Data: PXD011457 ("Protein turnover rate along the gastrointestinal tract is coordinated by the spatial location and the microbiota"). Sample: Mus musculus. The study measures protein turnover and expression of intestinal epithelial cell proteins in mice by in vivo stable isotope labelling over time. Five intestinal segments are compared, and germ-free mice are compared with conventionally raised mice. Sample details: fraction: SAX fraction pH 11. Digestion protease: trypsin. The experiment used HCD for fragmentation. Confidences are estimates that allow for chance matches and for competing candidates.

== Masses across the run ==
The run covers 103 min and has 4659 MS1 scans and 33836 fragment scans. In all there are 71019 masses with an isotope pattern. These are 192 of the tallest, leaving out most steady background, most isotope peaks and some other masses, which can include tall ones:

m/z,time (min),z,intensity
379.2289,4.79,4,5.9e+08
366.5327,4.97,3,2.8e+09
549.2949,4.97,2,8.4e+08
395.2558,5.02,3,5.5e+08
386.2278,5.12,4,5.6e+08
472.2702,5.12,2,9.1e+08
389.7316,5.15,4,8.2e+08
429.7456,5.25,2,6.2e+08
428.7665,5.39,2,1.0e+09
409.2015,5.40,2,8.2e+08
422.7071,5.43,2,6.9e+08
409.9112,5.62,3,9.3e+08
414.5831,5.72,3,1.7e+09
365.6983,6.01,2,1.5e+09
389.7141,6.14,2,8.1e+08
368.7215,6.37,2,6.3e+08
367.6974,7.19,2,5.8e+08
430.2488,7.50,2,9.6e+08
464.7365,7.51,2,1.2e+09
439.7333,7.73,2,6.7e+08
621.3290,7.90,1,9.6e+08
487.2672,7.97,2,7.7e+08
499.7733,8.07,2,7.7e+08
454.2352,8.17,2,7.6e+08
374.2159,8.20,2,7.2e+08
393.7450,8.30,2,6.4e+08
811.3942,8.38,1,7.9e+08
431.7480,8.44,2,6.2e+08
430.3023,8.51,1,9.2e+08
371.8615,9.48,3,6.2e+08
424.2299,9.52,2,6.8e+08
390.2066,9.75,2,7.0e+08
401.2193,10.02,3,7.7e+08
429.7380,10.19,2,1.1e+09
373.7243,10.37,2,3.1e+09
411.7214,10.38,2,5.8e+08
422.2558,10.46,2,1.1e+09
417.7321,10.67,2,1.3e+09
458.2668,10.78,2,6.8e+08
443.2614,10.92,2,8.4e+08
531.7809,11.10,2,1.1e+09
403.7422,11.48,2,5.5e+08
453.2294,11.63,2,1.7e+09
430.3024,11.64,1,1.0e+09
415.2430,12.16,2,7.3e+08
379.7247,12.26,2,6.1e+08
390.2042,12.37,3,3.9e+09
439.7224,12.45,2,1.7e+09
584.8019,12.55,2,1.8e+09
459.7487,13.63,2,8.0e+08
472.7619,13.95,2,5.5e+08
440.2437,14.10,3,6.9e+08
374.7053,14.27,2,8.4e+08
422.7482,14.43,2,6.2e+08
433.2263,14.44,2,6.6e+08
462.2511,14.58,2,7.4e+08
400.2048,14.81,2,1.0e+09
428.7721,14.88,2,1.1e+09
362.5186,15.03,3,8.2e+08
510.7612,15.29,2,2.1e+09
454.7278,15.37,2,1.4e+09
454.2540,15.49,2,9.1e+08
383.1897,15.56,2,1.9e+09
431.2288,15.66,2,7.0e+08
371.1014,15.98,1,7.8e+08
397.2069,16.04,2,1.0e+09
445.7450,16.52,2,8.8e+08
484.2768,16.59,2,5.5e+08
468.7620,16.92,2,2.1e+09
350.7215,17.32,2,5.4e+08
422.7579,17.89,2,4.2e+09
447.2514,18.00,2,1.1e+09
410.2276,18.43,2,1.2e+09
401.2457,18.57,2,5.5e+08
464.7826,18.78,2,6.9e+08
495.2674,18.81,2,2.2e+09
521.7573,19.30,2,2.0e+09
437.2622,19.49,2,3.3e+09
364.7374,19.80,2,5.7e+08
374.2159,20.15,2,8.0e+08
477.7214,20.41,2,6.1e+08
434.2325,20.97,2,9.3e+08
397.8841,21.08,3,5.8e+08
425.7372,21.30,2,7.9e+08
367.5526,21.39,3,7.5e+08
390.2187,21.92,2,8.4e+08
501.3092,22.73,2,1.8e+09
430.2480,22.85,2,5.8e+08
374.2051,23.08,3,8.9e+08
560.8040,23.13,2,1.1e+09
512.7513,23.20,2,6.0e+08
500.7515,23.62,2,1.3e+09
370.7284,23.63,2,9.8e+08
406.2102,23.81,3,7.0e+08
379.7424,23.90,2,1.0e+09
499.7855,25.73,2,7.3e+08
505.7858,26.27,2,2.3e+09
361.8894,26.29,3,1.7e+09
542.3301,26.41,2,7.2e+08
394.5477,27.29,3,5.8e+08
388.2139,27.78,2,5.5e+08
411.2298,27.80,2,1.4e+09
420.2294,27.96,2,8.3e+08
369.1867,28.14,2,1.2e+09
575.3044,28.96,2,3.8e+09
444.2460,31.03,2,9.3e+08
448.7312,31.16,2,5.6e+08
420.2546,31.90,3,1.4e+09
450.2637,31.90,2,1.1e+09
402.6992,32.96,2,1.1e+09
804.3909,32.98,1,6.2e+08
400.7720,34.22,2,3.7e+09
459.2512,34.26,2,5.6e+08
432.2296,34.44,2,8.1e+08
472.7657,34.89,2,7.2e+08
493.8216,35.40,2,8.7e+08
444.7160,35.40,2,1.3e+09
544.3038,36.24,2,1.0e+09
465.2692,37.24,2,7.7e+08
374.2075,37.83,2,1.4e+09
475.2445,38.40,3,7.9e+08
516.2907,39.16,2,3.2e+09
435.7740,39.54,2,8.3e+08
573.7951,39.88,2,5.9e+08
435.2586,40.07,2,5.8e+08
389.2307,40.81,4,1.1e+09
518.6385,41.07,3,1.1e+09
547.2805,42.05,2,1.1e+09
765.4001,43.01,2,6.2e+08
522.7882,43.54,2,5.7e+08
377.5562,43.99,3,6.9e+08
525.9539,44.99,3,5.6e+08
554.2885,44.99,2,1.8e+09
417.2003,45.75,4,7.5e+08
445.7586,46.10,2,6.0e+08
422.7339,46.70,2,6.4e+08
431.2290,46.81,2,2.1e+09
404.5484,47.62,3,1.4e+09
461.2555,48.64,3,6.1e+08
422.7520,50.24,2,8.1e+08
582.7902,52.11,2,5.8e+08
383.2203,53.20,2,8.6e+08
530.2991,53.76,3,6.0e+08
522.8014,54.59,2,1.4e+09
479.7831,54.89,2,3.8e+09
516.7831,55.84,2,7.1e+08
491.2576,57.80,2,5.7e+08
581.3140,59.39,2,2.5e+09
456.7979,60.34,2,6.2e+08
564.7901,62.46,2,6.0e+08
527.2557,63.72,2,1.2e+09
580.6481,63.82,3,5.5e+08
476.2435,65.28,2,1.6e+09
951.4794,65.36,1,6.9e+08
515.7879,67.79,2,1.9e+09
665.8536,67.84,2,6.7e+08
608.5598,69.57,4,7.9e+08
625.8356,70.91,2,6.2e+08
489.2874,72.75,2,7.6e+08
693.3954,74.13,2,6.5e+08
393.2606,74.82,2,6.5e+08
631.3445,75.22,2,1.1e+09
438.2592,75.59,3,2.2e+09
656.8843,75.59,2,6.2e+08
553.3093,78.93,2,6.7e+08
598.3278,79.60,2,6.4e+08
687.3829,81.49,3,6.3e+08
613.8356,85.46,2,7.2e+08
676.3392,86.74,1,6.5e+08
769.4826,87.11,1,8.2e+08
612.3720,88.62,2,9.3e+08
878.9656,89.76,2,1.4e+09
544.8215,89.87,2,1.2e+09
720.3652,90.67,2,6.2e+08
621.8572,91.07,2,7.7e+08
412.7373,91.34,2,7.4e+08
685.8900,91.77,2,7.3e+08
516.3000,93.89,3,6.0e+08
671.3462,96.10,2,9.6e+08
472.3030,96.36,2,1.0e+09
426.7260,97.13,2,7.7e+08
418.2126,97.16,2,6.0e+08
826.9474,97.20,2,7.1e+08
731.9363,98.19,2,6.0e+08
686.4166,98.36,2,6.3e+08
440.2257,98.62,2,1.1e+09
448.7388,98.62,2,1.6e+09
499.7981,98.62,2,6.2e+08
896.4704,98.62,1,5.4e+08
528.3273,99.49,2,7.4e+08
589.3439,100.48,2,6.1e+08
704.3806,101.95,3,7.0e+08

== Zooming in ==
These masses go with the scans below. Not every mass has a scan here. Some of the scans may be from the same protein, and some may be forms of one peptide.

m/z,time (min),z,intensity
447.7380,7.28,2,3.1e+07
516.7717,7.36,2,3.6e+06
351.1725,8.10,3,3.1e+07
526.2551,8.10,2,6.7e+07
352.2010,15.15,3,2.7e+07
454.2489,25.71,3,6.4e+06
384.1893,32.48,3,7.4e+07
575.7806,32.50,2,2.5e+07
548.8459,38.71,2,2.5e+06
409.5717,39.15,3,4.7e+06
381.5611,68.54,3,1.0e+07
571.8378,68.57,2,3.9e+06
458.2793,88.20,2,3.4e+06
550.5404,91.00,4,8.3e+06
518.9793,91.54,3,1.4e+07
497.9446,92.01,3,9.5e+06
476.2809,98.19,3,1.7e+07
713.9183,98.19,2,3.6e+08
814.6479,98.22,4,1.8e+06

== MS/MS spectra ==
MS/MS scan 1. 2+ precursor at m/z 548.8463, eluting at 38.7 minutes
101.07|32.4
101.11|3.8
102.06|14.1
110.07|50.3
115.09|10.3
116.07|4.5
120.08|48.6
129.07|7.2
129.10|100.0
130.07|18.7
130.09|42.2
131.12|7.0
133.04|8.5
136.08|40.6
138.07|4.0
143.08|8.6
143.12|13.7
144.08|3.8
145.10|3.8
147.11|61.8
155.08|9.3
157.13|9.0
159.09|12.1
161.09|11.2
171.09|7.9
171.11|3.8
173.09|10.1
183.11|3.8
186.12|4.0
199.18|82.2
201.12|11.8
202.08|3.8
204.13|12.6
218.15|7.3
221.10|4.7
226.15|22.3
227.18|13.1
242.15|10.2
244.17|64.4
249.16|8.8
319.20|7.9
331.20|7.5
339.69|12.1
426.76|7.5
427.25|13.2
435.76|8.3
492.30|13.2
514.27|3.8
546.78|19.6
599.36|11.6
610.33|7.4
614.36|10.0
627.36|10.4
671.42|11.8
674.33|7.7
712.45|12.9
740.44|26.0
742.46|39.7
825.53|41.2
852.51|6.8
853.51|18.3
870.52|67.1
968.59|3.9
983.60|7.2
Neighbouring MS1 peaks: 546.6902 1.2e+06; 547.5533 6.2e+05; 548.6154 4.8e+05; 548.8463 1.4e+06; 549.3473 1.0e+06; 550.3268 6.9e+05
First choice: LLQAARSLPK - 99%
What each peak is: 101.07 (Q immonium), 101.11 (K immonium), 115.09 (int AA-28), 129.10 (y1-18), 130.09 (y1-17), 143.08 (int AA), 147.11 (y1), 183.11 (int SL-18), 199.18 (a2), 201.12 (int SL), 226.15 (y2-18), 227.18 (b2), 242.15 (int LQ), 244.17 (y2), 426.76 (y8-18^2+), 435.76 (y8^2+), 492.30 (y9^2+), 671.42 (y6), 712.45 (a7), 740.44 (b7), 742.46 (y7), 852.51 (y8-18), 870.52 (y8), 983.60 (y9)

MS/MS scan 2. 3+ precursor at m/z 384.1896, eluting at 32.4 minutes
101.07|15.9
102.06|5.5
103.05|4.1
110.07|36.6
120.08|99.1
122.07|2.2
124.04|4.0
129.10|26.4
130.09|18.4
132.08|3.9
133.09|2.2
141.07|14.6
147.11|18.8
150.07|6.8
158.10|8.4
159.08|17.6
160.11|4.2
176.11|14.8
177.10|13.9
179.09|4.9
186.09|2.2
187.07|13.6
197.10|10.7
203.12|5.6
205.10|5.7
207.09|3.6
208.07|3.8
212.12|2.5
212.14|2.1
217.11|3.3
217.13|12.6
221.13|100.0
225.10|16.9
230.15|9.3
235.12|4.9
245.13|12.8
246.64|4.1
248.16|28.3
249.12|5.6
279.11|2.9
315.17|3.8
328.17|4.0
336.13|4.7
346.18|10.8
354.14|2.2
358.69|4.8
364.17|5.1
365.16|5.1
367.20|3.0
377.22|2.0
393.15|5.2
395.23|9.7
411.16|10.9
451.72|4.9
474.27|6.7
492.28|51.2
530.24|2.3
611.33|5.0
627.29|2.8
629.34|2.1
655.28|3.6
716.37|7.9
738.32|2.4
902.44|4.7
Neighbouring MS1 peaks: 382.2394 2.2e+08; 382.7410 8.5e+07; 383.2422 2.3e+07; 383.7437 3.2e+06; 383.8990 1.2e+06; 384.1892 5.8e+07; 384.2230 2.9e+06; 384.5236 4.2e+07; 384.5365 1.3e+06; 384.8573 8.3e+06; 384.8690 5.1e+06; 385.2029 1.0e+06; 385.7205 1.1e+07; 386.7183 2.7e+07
First choice: TFGESHPFTK - 99%
What each peak is: 102.06 (E immonium), 110.07 (H immonium), 120.08 (F immonium), 129.10 (y1-18), 130.09 (y1-17), 147.11 (y1), 159.08 (int GE-28), 177.10 (int FG-28), 187.07 (int GE), 197.10 (int SH-28), 205.10 (int FG), 207.09 (int SH-18), 217.13 (int PF-28), 221.13 (a2), 225.10 (int SH), 230.15 (y2-18), 235.12 (int HP), 245.13 (int PF), 246.64 (y4^2+), 248.16 (y2), 249.12 (b2), 315.17 (y5^2+), 328.17 (int PFT-18), 336.13 (int ESH-18), 346.18 (int PFT), 354.14 (int ESH), 358.69 (y6^2+), 377.22 (y3-18), 395.23 (y3), 411.16 (int GESH), 451.72 (y8^2+), 474.27 (y4-18), 492.28 (y4), 611.33 (y5-18), 629.34 (y5), 716.37 (y6), 738.32 (b7-18), 902.44 (y8)

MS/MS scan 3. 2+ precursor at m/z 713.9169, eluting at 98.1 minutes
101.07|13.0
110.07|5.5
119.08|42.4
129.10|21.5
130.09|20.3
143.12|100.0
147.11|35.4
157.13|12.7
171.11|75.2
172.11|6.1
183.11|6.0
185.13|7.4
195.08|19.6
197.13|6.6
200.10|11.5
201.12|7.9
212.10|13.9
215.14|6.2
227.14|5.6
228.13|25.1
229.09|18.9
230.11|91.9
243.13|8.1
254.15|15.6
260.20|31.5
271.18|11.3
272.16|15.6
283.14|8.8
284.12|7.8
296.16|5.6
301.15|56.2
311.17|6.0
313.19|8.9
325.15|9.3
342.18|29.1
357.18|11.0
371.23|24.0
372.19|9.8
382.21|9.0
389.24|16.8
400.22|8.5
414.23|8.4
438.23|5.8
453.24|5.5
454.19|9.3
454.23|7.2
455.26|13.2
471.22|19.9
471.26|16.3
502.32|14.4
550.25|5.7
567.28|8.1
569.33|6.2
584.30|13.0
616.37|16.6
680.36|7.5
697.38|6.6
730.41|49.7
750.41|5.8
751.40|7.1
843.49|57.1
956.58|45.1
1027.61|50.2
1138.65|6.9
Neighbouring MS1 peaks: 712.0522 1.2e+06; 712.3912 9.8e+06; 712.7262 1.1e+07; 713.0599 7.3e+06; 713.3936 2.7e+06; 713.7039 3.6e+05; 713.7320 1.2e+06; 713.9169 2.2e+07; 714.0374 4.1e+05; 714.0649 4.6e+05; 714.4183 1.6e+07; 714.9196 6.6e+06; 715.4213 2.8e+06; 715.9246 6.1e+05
First choice: AVTQALLNNLEIK - 99%
What each peak is: 101.07 (Q immonium), 129.10 (y1-18), 130.09 (y1-17), 143.12 (a2), 147.11 (y1), 157.13 (int AL-28), 171.11 (b2), 172.11 (int QA-28), 183.11 (int VT-18), 185.13 (int AL), 200.10 (int QA), 201.12 (int VT), 212.10 (int TQ-18), 215.14 (int LE-28), 228.13 (int LN), 229.09 (int NN), 230.11 (int TQ), 243.13 (int LE), 254.15 (b3-18), 260.20 (y2), 272.16 (b3), 283.14 (int TQA-18), 301.15 (int TQA), 313.19 (int QAL), 342.18 (int LNN), 357.18 (int NLE), 371.23 (y3-18), 382.21 (b4-18), 389.24 (y3), 400.22 (b4), 414.23 (int TQAL), 453.24 (b5-18), 454.23 (b5-17), 455.26 (int LLNN), 471.22 (int NNLE), 471.26 (b5), 502.32 (y4), 569.33 (y10-18^2+), 616.37 (y5), 730.41 (y6), 843.49 (y7), 956.58 (y8), 1027.61 (y9), 1138.65 (y10-17)

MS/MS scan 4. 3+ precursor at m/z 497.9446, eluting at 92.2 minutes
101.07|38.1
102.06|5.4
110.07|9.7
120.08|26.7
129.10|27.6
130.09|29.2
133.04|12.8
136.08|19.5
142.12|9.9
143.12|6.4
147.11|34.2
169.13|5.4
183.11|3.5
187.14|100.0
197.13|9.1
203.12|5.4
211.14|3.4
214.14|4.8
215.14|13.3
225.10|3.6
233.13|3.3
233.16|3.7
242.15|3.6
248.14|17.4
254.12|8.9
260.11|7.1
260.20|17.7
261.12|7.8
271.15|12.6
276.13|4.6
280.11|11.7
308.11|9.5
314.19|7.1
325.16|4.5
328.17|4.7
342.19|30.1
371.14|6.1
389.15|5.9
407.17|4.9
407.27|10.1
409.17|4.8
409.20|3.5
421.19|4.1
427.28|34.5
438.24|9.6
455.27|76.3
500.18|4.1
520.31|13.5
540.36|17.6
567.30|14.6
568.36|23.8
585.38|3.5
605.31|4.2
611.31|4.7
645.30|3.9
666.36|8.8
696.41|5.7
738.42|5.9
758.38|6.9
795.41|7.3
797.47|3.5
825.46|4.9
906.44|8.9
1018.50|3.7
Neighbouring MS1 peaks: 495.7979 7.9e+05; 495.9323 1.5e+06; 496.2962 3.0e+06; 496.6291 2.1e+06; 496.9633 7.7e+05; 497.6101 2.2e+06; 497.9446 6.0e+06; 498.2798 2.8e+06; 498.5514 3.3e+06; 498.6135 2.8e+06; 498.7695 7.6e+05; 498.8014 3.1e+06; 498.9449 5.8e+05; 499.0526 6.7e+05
First choice: TILTTSHAFPYIK - 98%
What each peak is: 110.07 (H immonium), 120.08 (F immonium), 129.10 (y1-18), 130.09 (y1-17), 136.08 (Y immonium), 147.11 (y1), 187.14 (a2), 197.13 (b2-18), 215.14 (b2), 260.20 (y2), 438.24 (y7^2+), 520.31 (y4), 738.42 (y6)

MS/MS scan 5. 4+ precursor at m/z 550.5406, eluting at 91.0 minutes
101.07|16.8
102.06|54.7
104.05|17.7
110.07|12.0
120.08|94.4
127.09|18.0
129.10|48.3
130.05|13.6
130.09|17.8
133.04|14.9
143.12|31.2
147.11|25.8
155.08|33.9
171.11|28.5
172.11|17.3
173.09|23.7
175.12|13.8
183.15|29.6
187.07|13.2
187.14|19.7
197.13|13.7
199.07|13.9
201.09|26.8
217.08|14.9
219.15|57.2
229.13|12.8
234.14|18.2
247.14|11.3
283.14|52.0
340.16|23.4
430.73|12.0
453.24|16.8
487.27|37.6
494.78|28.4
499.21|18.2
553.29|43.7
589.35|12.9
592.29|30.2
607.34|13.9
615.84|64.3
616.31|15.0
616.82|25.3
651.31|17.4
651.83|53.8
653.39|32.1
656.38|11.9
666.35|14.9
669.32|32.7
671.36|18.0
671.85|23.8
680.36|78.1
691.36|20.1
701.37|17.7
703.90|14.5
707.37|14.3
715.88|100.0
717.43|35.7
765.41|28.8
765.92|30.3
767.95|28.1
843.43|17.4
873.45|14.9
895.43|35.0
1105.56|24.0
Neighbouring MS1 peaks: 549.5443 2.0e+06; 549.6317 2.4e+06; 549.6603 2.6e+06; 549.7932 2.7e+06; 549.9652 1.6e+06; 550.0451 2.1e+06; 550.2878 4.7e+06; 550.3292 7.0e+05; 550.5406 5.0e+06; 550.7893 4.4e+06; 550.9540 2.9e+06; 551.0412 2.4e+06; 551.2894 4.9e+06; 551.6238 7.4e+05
First choice: LGPGQSEVAEELC[+57.0215]QRLQRK via the M+1 peak - 90%
What each peak is: 101.07 (Q immonium), 102.06 (E immonium), 129.10 (y1-18), 130.09 (y1-17), 133.04 (C(cam) immonium), 143.12 (a2), 147.11 (y1), 171.11 (b2), 283.14 (int PGQ), 340.16 (int GPGQ), 453.24 (b5), 494.78 (y7^2+), 499.21 (int PGQSE), 615.84 (y9^2+), 651.31 (b7-18), 669.32 (b7), 671.36 (y10-18^2+), 671.85 (y10-17^2+), 680.36 (y10^2+), 707.37 (y11-17^2+), 715.88 (y11^2+), 765.41 (y12^2+), 765.92 (y12^2+ iso1), 873.45 (y14^2+)

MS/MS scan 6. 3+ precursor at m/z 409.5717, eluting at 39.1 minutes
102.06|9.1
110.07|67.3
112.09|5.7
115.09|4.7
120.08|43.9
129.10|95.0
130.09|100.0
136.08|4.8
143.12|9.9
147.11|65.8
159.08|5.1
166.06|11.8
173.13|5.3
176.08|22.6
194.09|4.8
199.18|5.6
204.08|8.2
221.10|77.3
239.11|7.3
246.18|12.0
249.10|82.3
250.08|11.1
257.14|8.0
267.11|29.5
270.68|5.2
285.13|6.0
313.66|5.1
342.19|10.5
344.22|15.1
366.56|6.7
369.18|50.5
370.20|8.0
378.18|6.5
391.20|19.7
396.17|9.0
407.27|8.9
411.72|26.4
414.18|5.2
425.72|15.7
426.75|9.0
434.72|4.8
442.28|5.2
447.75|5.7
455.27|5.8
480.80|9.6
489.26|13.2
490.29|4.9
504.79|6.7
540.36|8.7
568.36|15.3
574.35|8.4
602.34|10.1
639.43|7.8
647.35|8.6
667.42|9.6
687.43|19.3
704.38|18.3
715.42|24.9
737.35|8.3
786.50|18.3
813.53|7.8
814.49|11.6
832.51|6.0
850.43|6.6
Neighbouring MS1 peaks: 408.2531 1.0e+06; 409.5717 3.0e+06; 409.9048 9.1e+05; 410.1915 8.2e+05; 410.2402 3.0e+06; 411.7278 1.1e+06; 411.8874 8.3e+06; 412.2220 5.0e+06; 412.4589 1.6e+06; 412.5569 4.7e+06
First choice: EHFGQRLLVK - 95%; else EHFGQRILVK - 5%
Mass alone cannot separate the I and L versions.
What each peak is for the first candidate: 102.06 (a1), 110.07 (H immonium), 112.09 (R-17 immonium), 120.08 (F immonium), 129.10 (y1-18), 130.09 (y1-17), 147.11 (y1), 239.11 (a2), 246.18 (y2), 249.10 (b2-18), 257.14 (int HF-28), 267.11 (b2), 285.13 (int HF), 342.19 (int GQR), 366.56 (y9^3+), 369.18 (b6-18^2+), 378.18 (b6^2+), 396.17 (b3-18), 407.27 (y7^2+), 414.18 (b3), 425.72 (b7-18^2+), 434.72 (b7^2+), 455.27 (int GQRL), 480.80 (y8^2+), 489.26 (int FGQR), 737.35 (b6-18), 813.53 (y7), 850.43 (b7-18)

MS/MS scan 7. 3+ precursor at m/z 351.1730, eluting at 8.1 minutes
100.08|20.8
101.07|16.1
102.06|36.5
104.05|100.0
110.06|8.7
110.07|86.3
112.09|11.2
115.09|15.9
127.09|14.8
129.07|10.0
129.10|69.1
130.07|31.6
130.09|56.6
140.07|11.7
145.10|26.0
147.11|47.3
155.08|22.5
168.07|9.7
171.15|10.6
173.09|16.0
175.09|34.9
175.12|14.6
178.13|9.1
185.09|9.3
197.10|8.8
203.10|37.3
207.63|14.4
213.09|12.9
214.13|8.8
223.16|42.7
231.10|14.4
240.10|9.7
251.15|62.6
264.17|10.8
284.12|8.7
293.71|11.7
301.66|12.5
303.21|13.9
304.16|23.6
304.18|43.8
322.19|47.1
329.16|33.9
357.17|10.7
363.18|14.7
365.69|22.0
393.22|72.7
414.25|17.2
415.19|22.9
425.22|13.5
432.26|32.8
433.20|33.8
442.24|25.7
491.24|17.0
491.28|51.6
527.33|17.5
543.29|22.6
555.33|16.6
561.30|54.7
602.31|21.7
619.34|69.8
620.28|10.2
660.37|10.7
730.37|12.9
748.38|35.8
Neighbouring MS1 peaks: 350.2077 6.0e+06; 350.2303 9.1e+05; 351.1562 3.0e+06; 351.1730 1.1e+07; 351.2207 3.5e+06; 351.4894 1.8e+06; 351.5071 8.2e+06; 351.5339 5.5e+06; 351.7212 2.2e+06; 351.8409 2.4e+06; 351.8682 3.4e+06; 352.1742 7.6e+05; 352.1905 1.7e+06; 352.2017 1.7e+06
First choice: MATEQGRMK - 99%
What each peak is: 101.07 (Q immonium), 102.06 (E immonium), 104.05 (M immonium), 112.09 (R-17 immonium), 129.10 (y1-18), 130.09 (y1-17), 147.11 (y1), 175.09 (a2), 301.66 (y5-17^2+), 365.69 (y6-18^2+), 425.22 (y7^2+), 491.28 (y4), 602.31 (y5-17), 619.34 (y5), 730.37 (y6-18), 748.38 (y6)
Apparently also in the isolation window: HLAAVEERK [z=3] - 251.15 (b2), 303.21 (y2), 322.19 (b3), 393.22 (b4), 432.26 (y3), 561.30 (y4), 660.37 (y5)

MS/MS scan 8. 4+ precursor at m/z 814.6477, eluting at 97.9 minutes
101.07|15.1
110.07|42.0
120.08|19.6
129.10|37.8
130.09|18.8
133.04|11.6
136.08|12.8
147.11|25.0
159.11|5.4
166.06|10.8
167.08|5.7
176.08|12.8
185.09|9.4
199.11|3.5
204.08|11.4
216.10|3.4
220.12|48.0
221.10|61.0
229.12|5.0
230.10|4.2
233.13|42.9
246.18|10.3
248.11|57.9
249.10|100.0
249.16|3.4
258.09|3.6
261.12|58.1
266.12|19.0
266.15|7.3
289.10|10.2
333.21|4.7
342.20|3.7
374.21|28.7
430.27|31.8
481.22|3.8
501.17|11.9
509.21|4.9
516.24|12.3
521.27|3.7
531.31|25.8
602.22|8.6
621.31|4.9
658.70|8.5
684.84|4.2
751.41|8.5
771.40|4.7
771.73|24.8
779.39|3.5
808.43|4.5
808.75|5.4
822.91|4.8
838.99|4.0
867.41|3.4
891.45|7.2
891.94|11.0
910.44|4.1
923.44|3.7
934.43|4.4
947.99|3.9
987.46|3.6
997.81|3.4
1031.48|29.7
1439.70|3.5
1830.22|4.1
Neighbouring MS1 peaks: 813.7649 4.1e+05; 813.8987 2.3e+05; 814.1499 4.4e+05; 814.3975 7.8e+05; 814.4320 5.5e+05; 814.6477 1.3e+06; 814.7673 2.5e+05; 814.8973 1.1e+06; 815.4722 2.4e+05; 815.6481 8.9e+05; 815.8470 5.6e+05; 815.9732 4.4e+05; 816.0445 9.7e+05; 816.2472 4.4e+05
First choice: QHPYLFSQC[+57.0215]QAIHC[+57.0215]RAILPC[+57.0215]QDTPSVK via the M+1 peak - 90%
What each peak is: 101.07 (a1), 110.07 (H immonium), 120.08 (F immonium), 129.10 (y1-18), 130.09 (y1-17), 133.04 (C(cam) immonium), 136.08 (Y immonium), 147.11 (y1), 167.08 (int PS-18), 185.09 (int PS), 199.11 (int TP), 216.10 (int SQ), 230.10 (int PC[+57.0215]-28), 233.13 (int PY-28), 246.18 (y2), 248.11 (b2-18), 249.10 (b2-17), 258.09 (int PC[+57.0215]), 261.12 (int PY), 266.12 (b2), 289.10 (int QC[+57.0215]), 333.21 (y3), 374.21 (int PYL), 430.27 (y4), 501.17 (int PC[+57.0215]QD), 509.21 (b4-17), 516.24 (y9^2+), 521.27 (int PYLF), 531.31 (y5), 602.22 (int PC[+57.0215]QDT), 621.31 (b5-18), 822.91 (y14^2+), 891.45 (y15^2+), 934.43 (y8), 947.99 (y16^2+), 1031.48 (y9)

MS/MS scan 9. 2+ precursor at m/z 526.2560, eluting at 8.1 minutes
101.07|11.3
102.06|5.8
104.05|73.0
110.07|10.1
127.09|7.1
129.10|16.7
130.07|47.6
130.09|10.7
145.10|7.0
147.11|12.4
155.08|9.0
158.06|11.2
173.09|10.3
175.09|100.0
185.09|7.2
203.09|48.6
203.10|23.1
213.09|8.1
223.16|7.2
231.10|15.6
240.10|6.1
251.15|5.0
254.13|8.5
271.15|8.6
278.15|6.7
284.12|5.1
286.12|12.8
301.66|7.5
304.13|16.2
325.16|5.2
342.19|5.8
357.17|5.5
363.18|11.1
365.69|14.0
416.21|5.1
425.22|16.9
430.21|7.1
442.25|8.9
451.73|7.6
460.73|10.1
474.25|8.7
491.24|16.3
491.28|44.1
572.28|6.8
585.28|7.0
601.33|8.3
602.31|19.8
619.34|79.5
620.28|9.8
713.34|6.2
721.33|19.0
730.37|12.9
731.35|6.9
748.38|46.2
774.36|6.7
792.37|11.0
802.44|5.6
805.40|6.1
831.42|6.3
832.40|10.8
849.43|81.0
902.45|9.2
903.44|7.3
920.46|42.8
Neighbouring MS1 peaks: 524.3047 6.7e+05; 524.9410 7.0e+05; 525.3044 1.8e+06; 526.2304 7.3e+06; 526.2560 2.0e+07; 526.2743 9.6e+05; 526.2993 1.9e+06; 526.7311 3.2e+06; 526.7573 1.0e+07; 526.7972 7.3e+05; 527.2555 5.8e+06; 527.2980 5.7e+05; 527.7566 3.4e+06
The same neutral mass as scan 7, at another charge and at about the same time. Shared peaks include scan 7's y1, y4, y5, y6 and y7^2+.
First choice: MATEQGRMK - 99%
What each peak is: 101.07 (Q immonium), 102.06 (E immonium), 104.05 (M immonium), 129.10 (y1-18), 130.09 (y1-17), 145.10 (int AT-28), 147.11 (y1), 155.08 (int AT-18), 173.09 (int AT), 175.09 (a2), 203.09 (b2), 203.10 (int TE-28), 213.09 (int TE-18), 231.10 (int TE), 278.15 (y2), 286.12 (b3-18), 301.66 (y5-17^2+), 304.13 (b3), 342.19 (int QGR), 365.69 (y6-18^2+), 416.21 (y7-18^2+), 425.22 (y7^2+), 451.73 (y8-18^2+), 460.73 (y8^2+), 474.25 (y4-17), 491.28 (y4), 602.31 (y5-17), 619.34 (y5), 730.37 (y6-18), 731.35 (y6-17), 748.38 (y6), 774.36 (b7), 831.42 (y7-18), 832.40 (y7-17), 849.43 (y7), 902.45 (y8-18), 903.44 (y8-17), 920.46 (y8)

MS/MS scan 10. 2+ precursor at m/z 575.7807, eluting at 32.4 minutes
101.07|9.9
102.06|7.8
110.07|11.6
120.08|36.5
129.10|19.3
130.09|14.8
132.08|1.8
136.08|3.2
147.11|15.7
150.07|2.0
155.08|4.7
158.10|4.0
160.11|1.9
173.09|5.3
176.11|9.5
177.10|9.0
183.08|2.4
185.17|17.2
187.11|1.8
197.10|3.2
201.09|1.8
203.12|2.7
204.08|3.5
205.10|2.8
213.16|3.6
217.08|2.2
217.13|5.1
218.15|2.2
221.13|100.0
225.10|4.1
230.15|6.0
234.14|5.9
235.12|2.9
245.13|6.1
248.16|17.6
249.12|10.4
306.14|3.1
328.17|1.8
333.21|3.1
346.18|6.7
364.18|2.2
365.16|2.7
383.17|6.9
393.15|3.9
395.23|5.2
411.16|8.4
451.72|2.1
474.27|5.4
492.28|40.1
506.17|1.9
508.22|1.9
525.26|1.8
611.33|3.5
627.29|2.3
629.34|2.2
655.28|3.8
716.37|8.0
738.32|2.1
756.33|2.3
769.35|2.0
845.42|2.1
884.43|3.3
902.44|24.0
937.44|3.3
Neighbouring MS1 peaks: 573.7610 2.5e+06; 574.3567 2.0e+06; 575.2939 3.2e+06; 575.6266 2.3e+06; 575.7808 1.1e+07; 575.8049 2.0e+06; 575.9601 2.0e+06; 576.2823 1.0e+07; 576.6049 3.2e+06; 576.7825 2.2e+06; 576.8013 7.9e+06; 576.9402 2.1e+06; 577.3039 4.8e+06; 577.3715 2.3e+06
The same neutral mass as scan 2, at another charge and at about the same time. Recurring here: that scan's y1, y2, y3, y4, y5, y6, y8 and y8^2+.
First choice: TFGESHPFTK - 99%
What each peak is: 102.06 (E immonium), 110.07 (H immonium), 120.08 (F immonium), 129.10 (y1-18), 130.09 (y1-17), 147.11 (y1), 177.10 (int FG-28), 197.10 (int SH-28), 205.10 (int FG), 217.08 (int ES), 217.13 (int PF-28), 221.13 (a2), 225.10 (int SH), 230.15 (y2-18), 235.12 (int HP), 245.13 (int PF), 248.16 (y2), 249.12 (b2), 306.14 (b3), 328.17 (int PFT-18), 346.18 (int PFT), 395.23 (y3), 411.16 (int GESH), 451.72 (y8^2+), 474.27 (y4-18), 492.28 (y4), 525.26 (y9^2+), 611.33 (y5-18), 629.34 (y5), 716.37 (y6), 738.32 (b7-18), 756.33 (b7), 845.42 (y7), 884.43 (y8-18), 902.44 (y8)

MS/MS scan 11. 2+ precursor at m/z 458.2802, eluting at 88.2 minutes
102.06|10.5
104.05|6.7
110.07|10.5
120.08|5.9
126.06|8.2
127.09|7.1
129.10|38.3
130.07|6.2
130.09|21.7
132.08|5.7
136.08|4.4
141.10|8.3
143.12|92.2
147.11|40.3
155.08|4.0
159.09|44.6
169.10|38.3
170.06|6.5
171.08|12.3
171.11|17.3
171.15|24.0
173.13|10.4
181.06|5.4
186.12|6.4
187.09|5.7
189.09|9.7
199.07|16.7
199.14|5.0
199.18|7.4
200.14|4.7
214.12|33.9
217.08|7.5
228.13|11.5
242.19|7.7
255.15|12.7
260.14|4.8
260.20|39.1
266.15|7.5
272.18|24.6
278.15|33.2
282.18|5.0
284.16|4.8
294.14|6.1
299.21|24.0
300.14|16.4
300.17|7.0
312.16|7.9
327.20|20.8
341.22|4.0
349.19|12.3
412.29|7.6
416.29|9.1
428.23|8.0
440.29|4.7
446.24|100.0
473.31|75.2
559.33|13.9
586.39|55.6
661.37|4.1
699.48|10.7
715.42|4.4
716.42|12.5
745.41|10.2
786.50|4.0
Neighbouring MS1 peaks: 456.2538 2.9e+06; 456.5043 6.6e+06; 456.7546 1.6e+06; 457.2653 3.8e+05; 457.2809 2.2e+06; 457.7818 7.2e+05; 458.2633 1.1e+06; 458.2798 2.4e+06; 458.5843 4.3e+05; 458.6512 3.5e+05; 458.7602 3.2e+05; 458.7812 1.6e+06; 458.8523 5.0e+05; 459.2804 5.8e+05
First choice: ESILGGVLK - 99%
What each peak is: 102.06 (a1), 129.10 (y1-18), 130.09 (y1-17), 147.11 (y1), 189.09 (a2), 199.07 (b2-18), 214.12 (int GGV), 217.08 (b2), 228.13 (int LGG), 242.19 (y2-18), 260.20 (y2), 312.16 (b3-18), 327.20 (int LGGV), 341.22 (int ILGG), 416.29 (y4), 473.31 (y5), 586.39 (y6), 699.48 (y7), 786.50 (y8)

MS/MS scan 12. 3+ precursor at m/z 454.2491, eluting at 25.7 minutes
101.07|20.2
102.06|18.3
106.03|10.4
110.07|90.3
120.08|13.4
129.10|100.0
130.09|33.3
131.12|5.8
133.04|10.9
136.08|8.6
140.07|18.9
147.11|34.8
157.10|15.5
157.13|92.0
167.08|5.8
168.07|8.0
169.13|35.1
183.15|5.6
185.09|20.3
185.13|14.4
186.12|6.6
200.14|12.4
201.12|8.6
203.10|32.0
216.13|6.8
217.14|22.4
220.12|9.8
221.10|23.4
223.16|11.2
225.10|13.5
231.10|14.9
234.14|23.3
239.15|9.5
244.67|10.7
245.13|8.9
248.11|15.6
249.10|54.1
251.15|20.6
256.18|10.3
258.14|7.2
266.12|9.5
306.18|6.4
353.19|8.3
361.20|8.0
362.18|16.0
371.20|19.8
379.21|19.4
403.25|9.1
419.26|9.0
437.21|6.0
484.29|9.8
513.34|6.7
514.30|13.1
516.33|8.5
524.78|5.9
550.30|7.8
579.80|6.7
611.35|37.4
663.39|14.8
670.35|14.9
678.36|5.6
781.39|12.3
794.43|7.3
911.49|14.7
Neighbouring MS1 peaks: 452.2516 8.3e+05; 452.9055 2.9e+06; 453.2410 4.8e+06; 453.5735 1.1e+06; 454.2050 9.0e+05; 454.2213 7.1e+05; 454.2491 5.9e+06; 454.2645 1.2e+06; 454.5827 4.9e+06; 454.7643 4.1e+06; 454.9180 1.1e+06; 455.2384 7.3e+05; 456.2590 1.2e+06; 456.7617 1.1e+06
First choice: ALQHLQGELHSK - 99%
What each peak is: 101.07 (Q immonium), 102.06 (E immonium), 110.07 (H immonium), 129.10 (y1-18), 130.09 (y1-17), 147.11 (y1), 157.13 (a2), 185.13 (b2), 216.13 (y2-18), 234.14 (y2), 353.19 (y3-18), 371.20 (y3), 379.21 (int LQH), 437.21 (int GELH), 484.29 (y4), 524.78 (y9^2+), 579.80 (y10-18^2+), 670.35 (y6), 781.39 (y7-17), 911.49 (y8)

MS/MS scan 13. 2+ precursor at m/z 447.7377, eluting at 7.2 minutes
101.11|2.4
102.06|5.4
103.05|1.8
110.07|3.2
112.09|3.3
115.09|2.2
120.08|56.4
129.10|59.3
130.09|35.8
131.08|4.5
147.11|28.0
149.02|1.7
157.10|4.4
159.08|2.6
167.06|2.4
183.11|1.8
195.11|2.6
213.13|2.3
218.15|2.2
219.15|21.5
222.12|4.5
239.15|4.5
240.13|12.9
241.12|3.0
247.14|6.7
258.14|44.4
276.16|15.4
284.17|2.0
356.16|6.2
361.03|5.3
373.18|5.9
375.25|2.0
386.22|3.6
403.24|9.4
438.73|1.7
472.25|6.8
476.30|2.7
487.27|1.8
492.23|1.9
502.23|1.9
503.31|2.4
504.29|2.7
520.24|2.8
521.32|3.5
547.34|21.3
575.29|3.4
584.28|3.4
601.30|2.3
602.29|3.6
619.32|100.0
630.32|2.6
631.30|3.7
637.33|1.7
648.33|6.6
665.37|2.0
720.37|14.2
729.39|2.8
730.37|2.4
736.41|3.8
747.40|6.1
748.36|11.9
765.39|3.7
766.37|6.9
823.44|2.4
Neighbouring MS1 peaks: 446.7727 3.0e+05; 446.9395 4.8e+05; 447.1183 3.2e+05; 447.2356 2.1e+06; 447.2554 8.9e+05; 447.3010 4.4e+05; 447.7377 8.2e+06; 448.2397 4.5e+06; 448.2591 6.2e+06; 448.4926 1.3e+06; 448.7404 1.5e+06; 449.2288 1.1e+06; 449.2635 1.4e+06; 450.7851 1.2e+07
First choice: FVRTDEK - 99%
What each peak is: 101.11 (K immonium), 102.06 (E immonium), 112.09 (R-17 immonium), 120.08 (F immonium), 129.10 (y1-18), 130.09 (y1-17), 147.11 (y1), 219.15 (a2), 247.14 (b2), 258.14 (y2-18), 276.16 (y2), 373.18 (int RTD), 375.25 (a3), 386.22 (b3-17), 403.24 (b3), 438.73 (precursor-18^2+), 472.25 (int VRTD), 476.30 (a4), 487.27 (b4-17), 492.23 (y4), 502.23 (int RTDE), 504.29 (b4), 602.29 (b5-17), 619.32 (b5), 630.32 (y5-18), 631.30 (y5-17), 648.33 (y5), 720.37 (a6), 729.39 (y6-18), 730.37 (y6-17), 747.40 (y6), 748.36 (b6)

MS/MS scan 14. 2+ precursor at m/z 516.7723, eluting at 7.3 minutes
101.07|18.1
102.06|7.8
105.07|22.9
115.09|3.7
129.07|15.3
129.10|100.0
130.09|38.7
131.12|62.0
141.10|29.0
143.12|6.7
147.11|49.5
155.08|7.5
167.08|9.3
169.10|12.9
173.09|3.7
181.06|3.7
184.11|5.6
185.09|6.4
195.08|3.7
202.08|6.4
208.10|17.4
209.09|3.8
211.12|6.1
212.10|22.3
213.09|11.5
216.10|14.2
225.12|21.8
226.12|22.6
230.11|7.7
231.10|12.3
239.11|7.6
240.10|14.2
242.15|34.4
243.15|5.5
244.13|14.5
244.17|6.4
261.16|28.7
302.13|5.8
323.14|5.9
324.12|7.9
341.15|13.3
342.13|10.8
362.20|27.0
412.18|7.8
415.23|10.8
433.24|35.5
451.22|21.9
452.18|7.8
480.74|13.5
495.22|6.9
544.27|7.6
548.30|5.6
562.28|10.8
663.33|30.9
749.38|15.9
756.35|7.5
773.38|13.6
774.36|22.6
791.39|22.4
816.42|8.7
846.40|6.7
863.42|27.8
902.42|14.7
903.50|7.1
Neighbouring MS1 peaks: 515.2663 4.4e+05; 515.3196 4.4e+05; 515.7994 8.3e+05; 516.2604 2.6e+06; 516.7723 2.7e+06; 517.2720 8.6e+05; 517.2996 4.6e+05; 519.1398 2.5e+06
First choice: IQQTEATNK - 99%
What each peak is: 101.07 (Q immonium), 102.06 (E immonium), 129.10 (y1-18), 130.09 (y1-17), 147.11 (y1), 225.12 (b2-17), 242.15 (b2), 243.15 (y2-18), 244.13 (y2-17), 261.16 (y2), 302.13 (int TEA), 362.20 (y3), 415.23 (y4-18), 433.24 (y4), 451.22 (y8-18^2+), 544.27 (y5-18), 562.28 (y5), 663.33 (y6), 773.38 (y7-18), 774.36 (y7-17), 791.39 (y7), 902.42 (y8-17)

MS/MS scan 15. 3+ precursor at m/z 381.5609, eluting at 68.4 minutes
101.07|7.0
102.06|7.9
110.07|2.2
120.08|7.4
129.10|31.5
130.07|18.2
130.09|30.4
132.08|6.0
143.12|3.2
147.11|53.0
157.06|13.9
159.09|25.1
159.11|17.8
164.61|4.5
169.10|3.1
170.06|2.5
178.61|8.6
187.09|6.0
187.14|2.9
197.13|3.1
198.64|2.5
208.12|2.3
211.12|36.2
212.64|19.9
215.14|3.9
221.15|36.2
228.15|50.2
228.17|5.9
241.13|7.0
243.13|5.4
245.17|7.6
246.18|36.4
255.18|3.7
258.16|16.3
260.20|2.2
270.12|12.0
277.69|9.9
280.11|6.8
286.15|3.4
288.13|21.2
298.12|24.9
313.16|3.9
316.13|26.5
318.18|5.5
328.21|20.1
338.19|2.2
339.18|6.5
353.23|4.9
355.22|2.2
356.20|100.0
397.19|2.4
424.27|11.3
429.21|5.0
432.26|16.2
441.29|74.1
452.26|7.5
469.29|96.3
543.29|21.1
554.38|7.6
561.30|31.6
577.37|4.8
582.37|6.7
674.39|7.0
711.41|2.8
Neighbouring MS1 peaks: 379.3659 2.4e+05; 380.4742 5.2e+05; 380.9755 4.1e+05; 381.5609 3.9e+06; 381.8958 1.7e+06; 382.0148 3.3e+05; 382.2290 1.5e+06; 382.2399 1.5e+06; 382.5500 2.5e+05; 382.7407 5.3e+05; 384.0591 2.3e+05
First choice: ARQLIEWVK - 99%
What each peak is: 101.07 (Q immonium), 102.06 (E immonium), 129.10 (y1-18), 130.09 (y1-17), 147.11 (y1), 159.09 (W immonium), 178.61 (b3^2+), 208.12 (y3-17^2+), 211.12 (b2-17), 215.14 (int IE-28), 228.15 (b2), 228.17 (y2-18), 243.13 (int IE), 246.18 (y2), 258.16 (int WV-28), 286.15 (int WV), 288.13 (int EW-28), 298.12 (int EW-18), 316.13 (int EW), 328.21 (a3), 338.19 (b3-18), 339.18 (b3-17), 356.20 (b3), 429.21 (int IEW), 432.26 (y3), 441.29 (a4), 452.26 (b4-17), 469.29 (b4), 543.29 (y4-18), 554.38 (a5), 561.30 (y4), 582.37 (b5), 674.39 (y5), 711.41 (b6)

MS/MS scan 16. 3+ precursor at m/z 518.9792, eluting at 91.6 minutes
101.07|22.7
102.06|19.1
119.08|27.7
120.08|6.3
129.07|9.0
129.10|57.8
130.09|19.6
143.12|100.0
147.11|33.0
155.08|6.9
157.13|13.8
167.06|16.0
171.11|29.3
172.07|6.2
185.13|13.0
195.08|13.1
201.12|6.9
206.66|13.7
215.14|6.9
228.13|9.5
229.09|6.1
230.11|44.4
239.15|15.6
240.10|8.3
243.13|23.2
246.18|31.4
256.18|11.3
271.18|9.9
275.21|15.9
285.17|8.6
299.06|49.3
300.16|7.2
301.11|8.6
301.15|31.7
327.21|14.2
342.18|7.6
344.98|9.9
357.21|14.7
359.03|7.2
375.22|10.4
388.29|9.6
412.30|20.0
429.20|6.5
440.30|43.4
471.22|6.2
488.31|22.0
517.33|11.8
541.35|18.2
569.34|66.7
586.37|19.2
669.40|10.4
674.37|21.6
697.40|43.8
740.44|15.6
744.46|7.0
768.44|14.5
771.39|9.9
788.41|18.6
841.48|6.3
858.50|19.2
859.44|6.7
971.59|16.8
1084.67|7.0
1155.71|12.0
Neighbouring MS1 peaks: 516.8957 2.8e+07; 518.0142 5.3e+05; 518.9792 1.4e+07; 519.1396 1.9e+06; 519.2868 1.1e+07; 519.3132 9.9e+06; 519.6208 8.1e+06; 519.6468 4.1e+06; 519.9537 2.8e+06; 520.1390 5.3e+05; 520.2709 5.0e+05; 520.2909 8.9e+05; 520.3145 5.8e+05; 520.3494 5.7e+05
Compared with scan 3, the neutral mass is about 128.10 Da heavier. Shared peaks include scan 3's b2 and y1. Shifted by that mass: scan 3's y2 to 388.29 (y3 here), y3 to 517.33 (y4 here), y5 to 744.46 (y6 here), y6 to 858.50 (y7 here), y7 to 971.59 (y8 here).
First choice: AVTQALLNNLEIKK - 99%
What each peak is: 101.07 (Q immonium), 102.06 (E immonium), 129.10 (y1-18), 130.09 (y1-17), 143.12 (a2), 147.11 (y1), 171.11 (b2), 275.21 (y2), 301.15 (int TQA), 342.18 (int LNN), 388.29 (y3), 471.22 (int NNLE), 517.33 (y4), 744.46 (y6), 841.48 (y7-17), 858.50 (y7), 971.59 (y8), 1084.67 (y9), 1155.71 (y10)
Apparently also in the isolation window: VRALEQANGELEVK [z=3] - 246.18 (y2), 256.18 (b2), 327.21 (b3), 375.22 (y3), 440.30 (b4), 488.31 (y4), 569.34 (b5), 674.37 (y6), 697.40 (b6), 768.44 (b7), 788.41 (y7)

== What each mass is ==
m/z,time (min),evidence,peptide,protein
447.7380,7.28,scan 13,FVRTDEK,Mgst1
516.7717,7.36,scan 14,IQQTEATNK,Pde4dip
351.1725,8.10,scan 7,MATEQGRMK,Lta4h
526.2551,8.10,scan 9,MATEQGRMK,Lta4h
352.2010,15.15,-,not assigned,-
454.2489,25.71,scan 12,ALQHLQGELHSK,Pde4dip
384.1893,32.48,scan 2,TFGESHPFTK,Lta4h
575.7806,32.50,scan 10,TFGESHPFTK,Lta4h
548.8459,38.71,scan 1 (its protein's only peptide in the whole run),LLQAARSLPK,Anks1a (rests on one peptide)
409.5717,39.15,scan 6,EHFGQRLLVK,Dock7 (or a close relative)
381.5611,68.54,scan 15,ARQLIEWVK,Gcnt3
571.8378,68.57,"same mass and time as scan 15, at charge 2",ARQLIEWVK,Gcnt3
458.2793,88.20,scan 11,ESILGGVLK,Dock7
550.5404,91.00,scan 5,LGPGQSEVAEELC[+57.0215]QRLQRK via the M+1 peak,Pde4dip
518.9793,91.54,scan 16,AVTQALLNNLEIKK,Gcnt3
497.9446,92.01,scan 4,TILTTSHAFPYIK,Dock7
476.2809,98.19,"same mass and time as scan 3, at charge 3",AVTQALLNNLEIK,Gcnt3
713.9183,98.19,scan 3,AVTQALLNNLEIK,Gcnt3
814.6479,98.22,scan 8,QHPYLFSQC[+57.0215]QAIHC[+57.0215]RAILPC[+57.0215]QDTPSVK via the M+1 peak,Lta4h

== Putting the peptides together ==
- Scans 2, 7, 8, 9 and 10: 3 peptides of Leukotriene A-4 hydrolase (Lta4h, P24527). These scans cover residues 128-154, 356-365 and 558-566 of its 611 residues.
- Scans 3, 15 and 16: 3 peptides of Beta-1,3-galactosyl-O-glycosyl-glycoprotein beta-1,6-N-acetylglucosaminyltransferase 3 (Gcnt3, Q5JCT0). These scans cover residues 80-93 and 314-322 of its 437 residues.
- Scans 4, 6 and 11: 3 peptides of Dedicator of cytokinesis protein 7 (Dock7, Q8R1A4). These scans cover residues 259-268, 1491-1499 and 1955-1967 of its 2130 residues. 1 of the peptides could also come from a close relative.
- Scans 5, 12 and 14: 3 peptides of Myomegalin (Pde4dip, Q80YT7). These scans cover residues 248-256, 403-414 and 605-623 of its 2224 residues.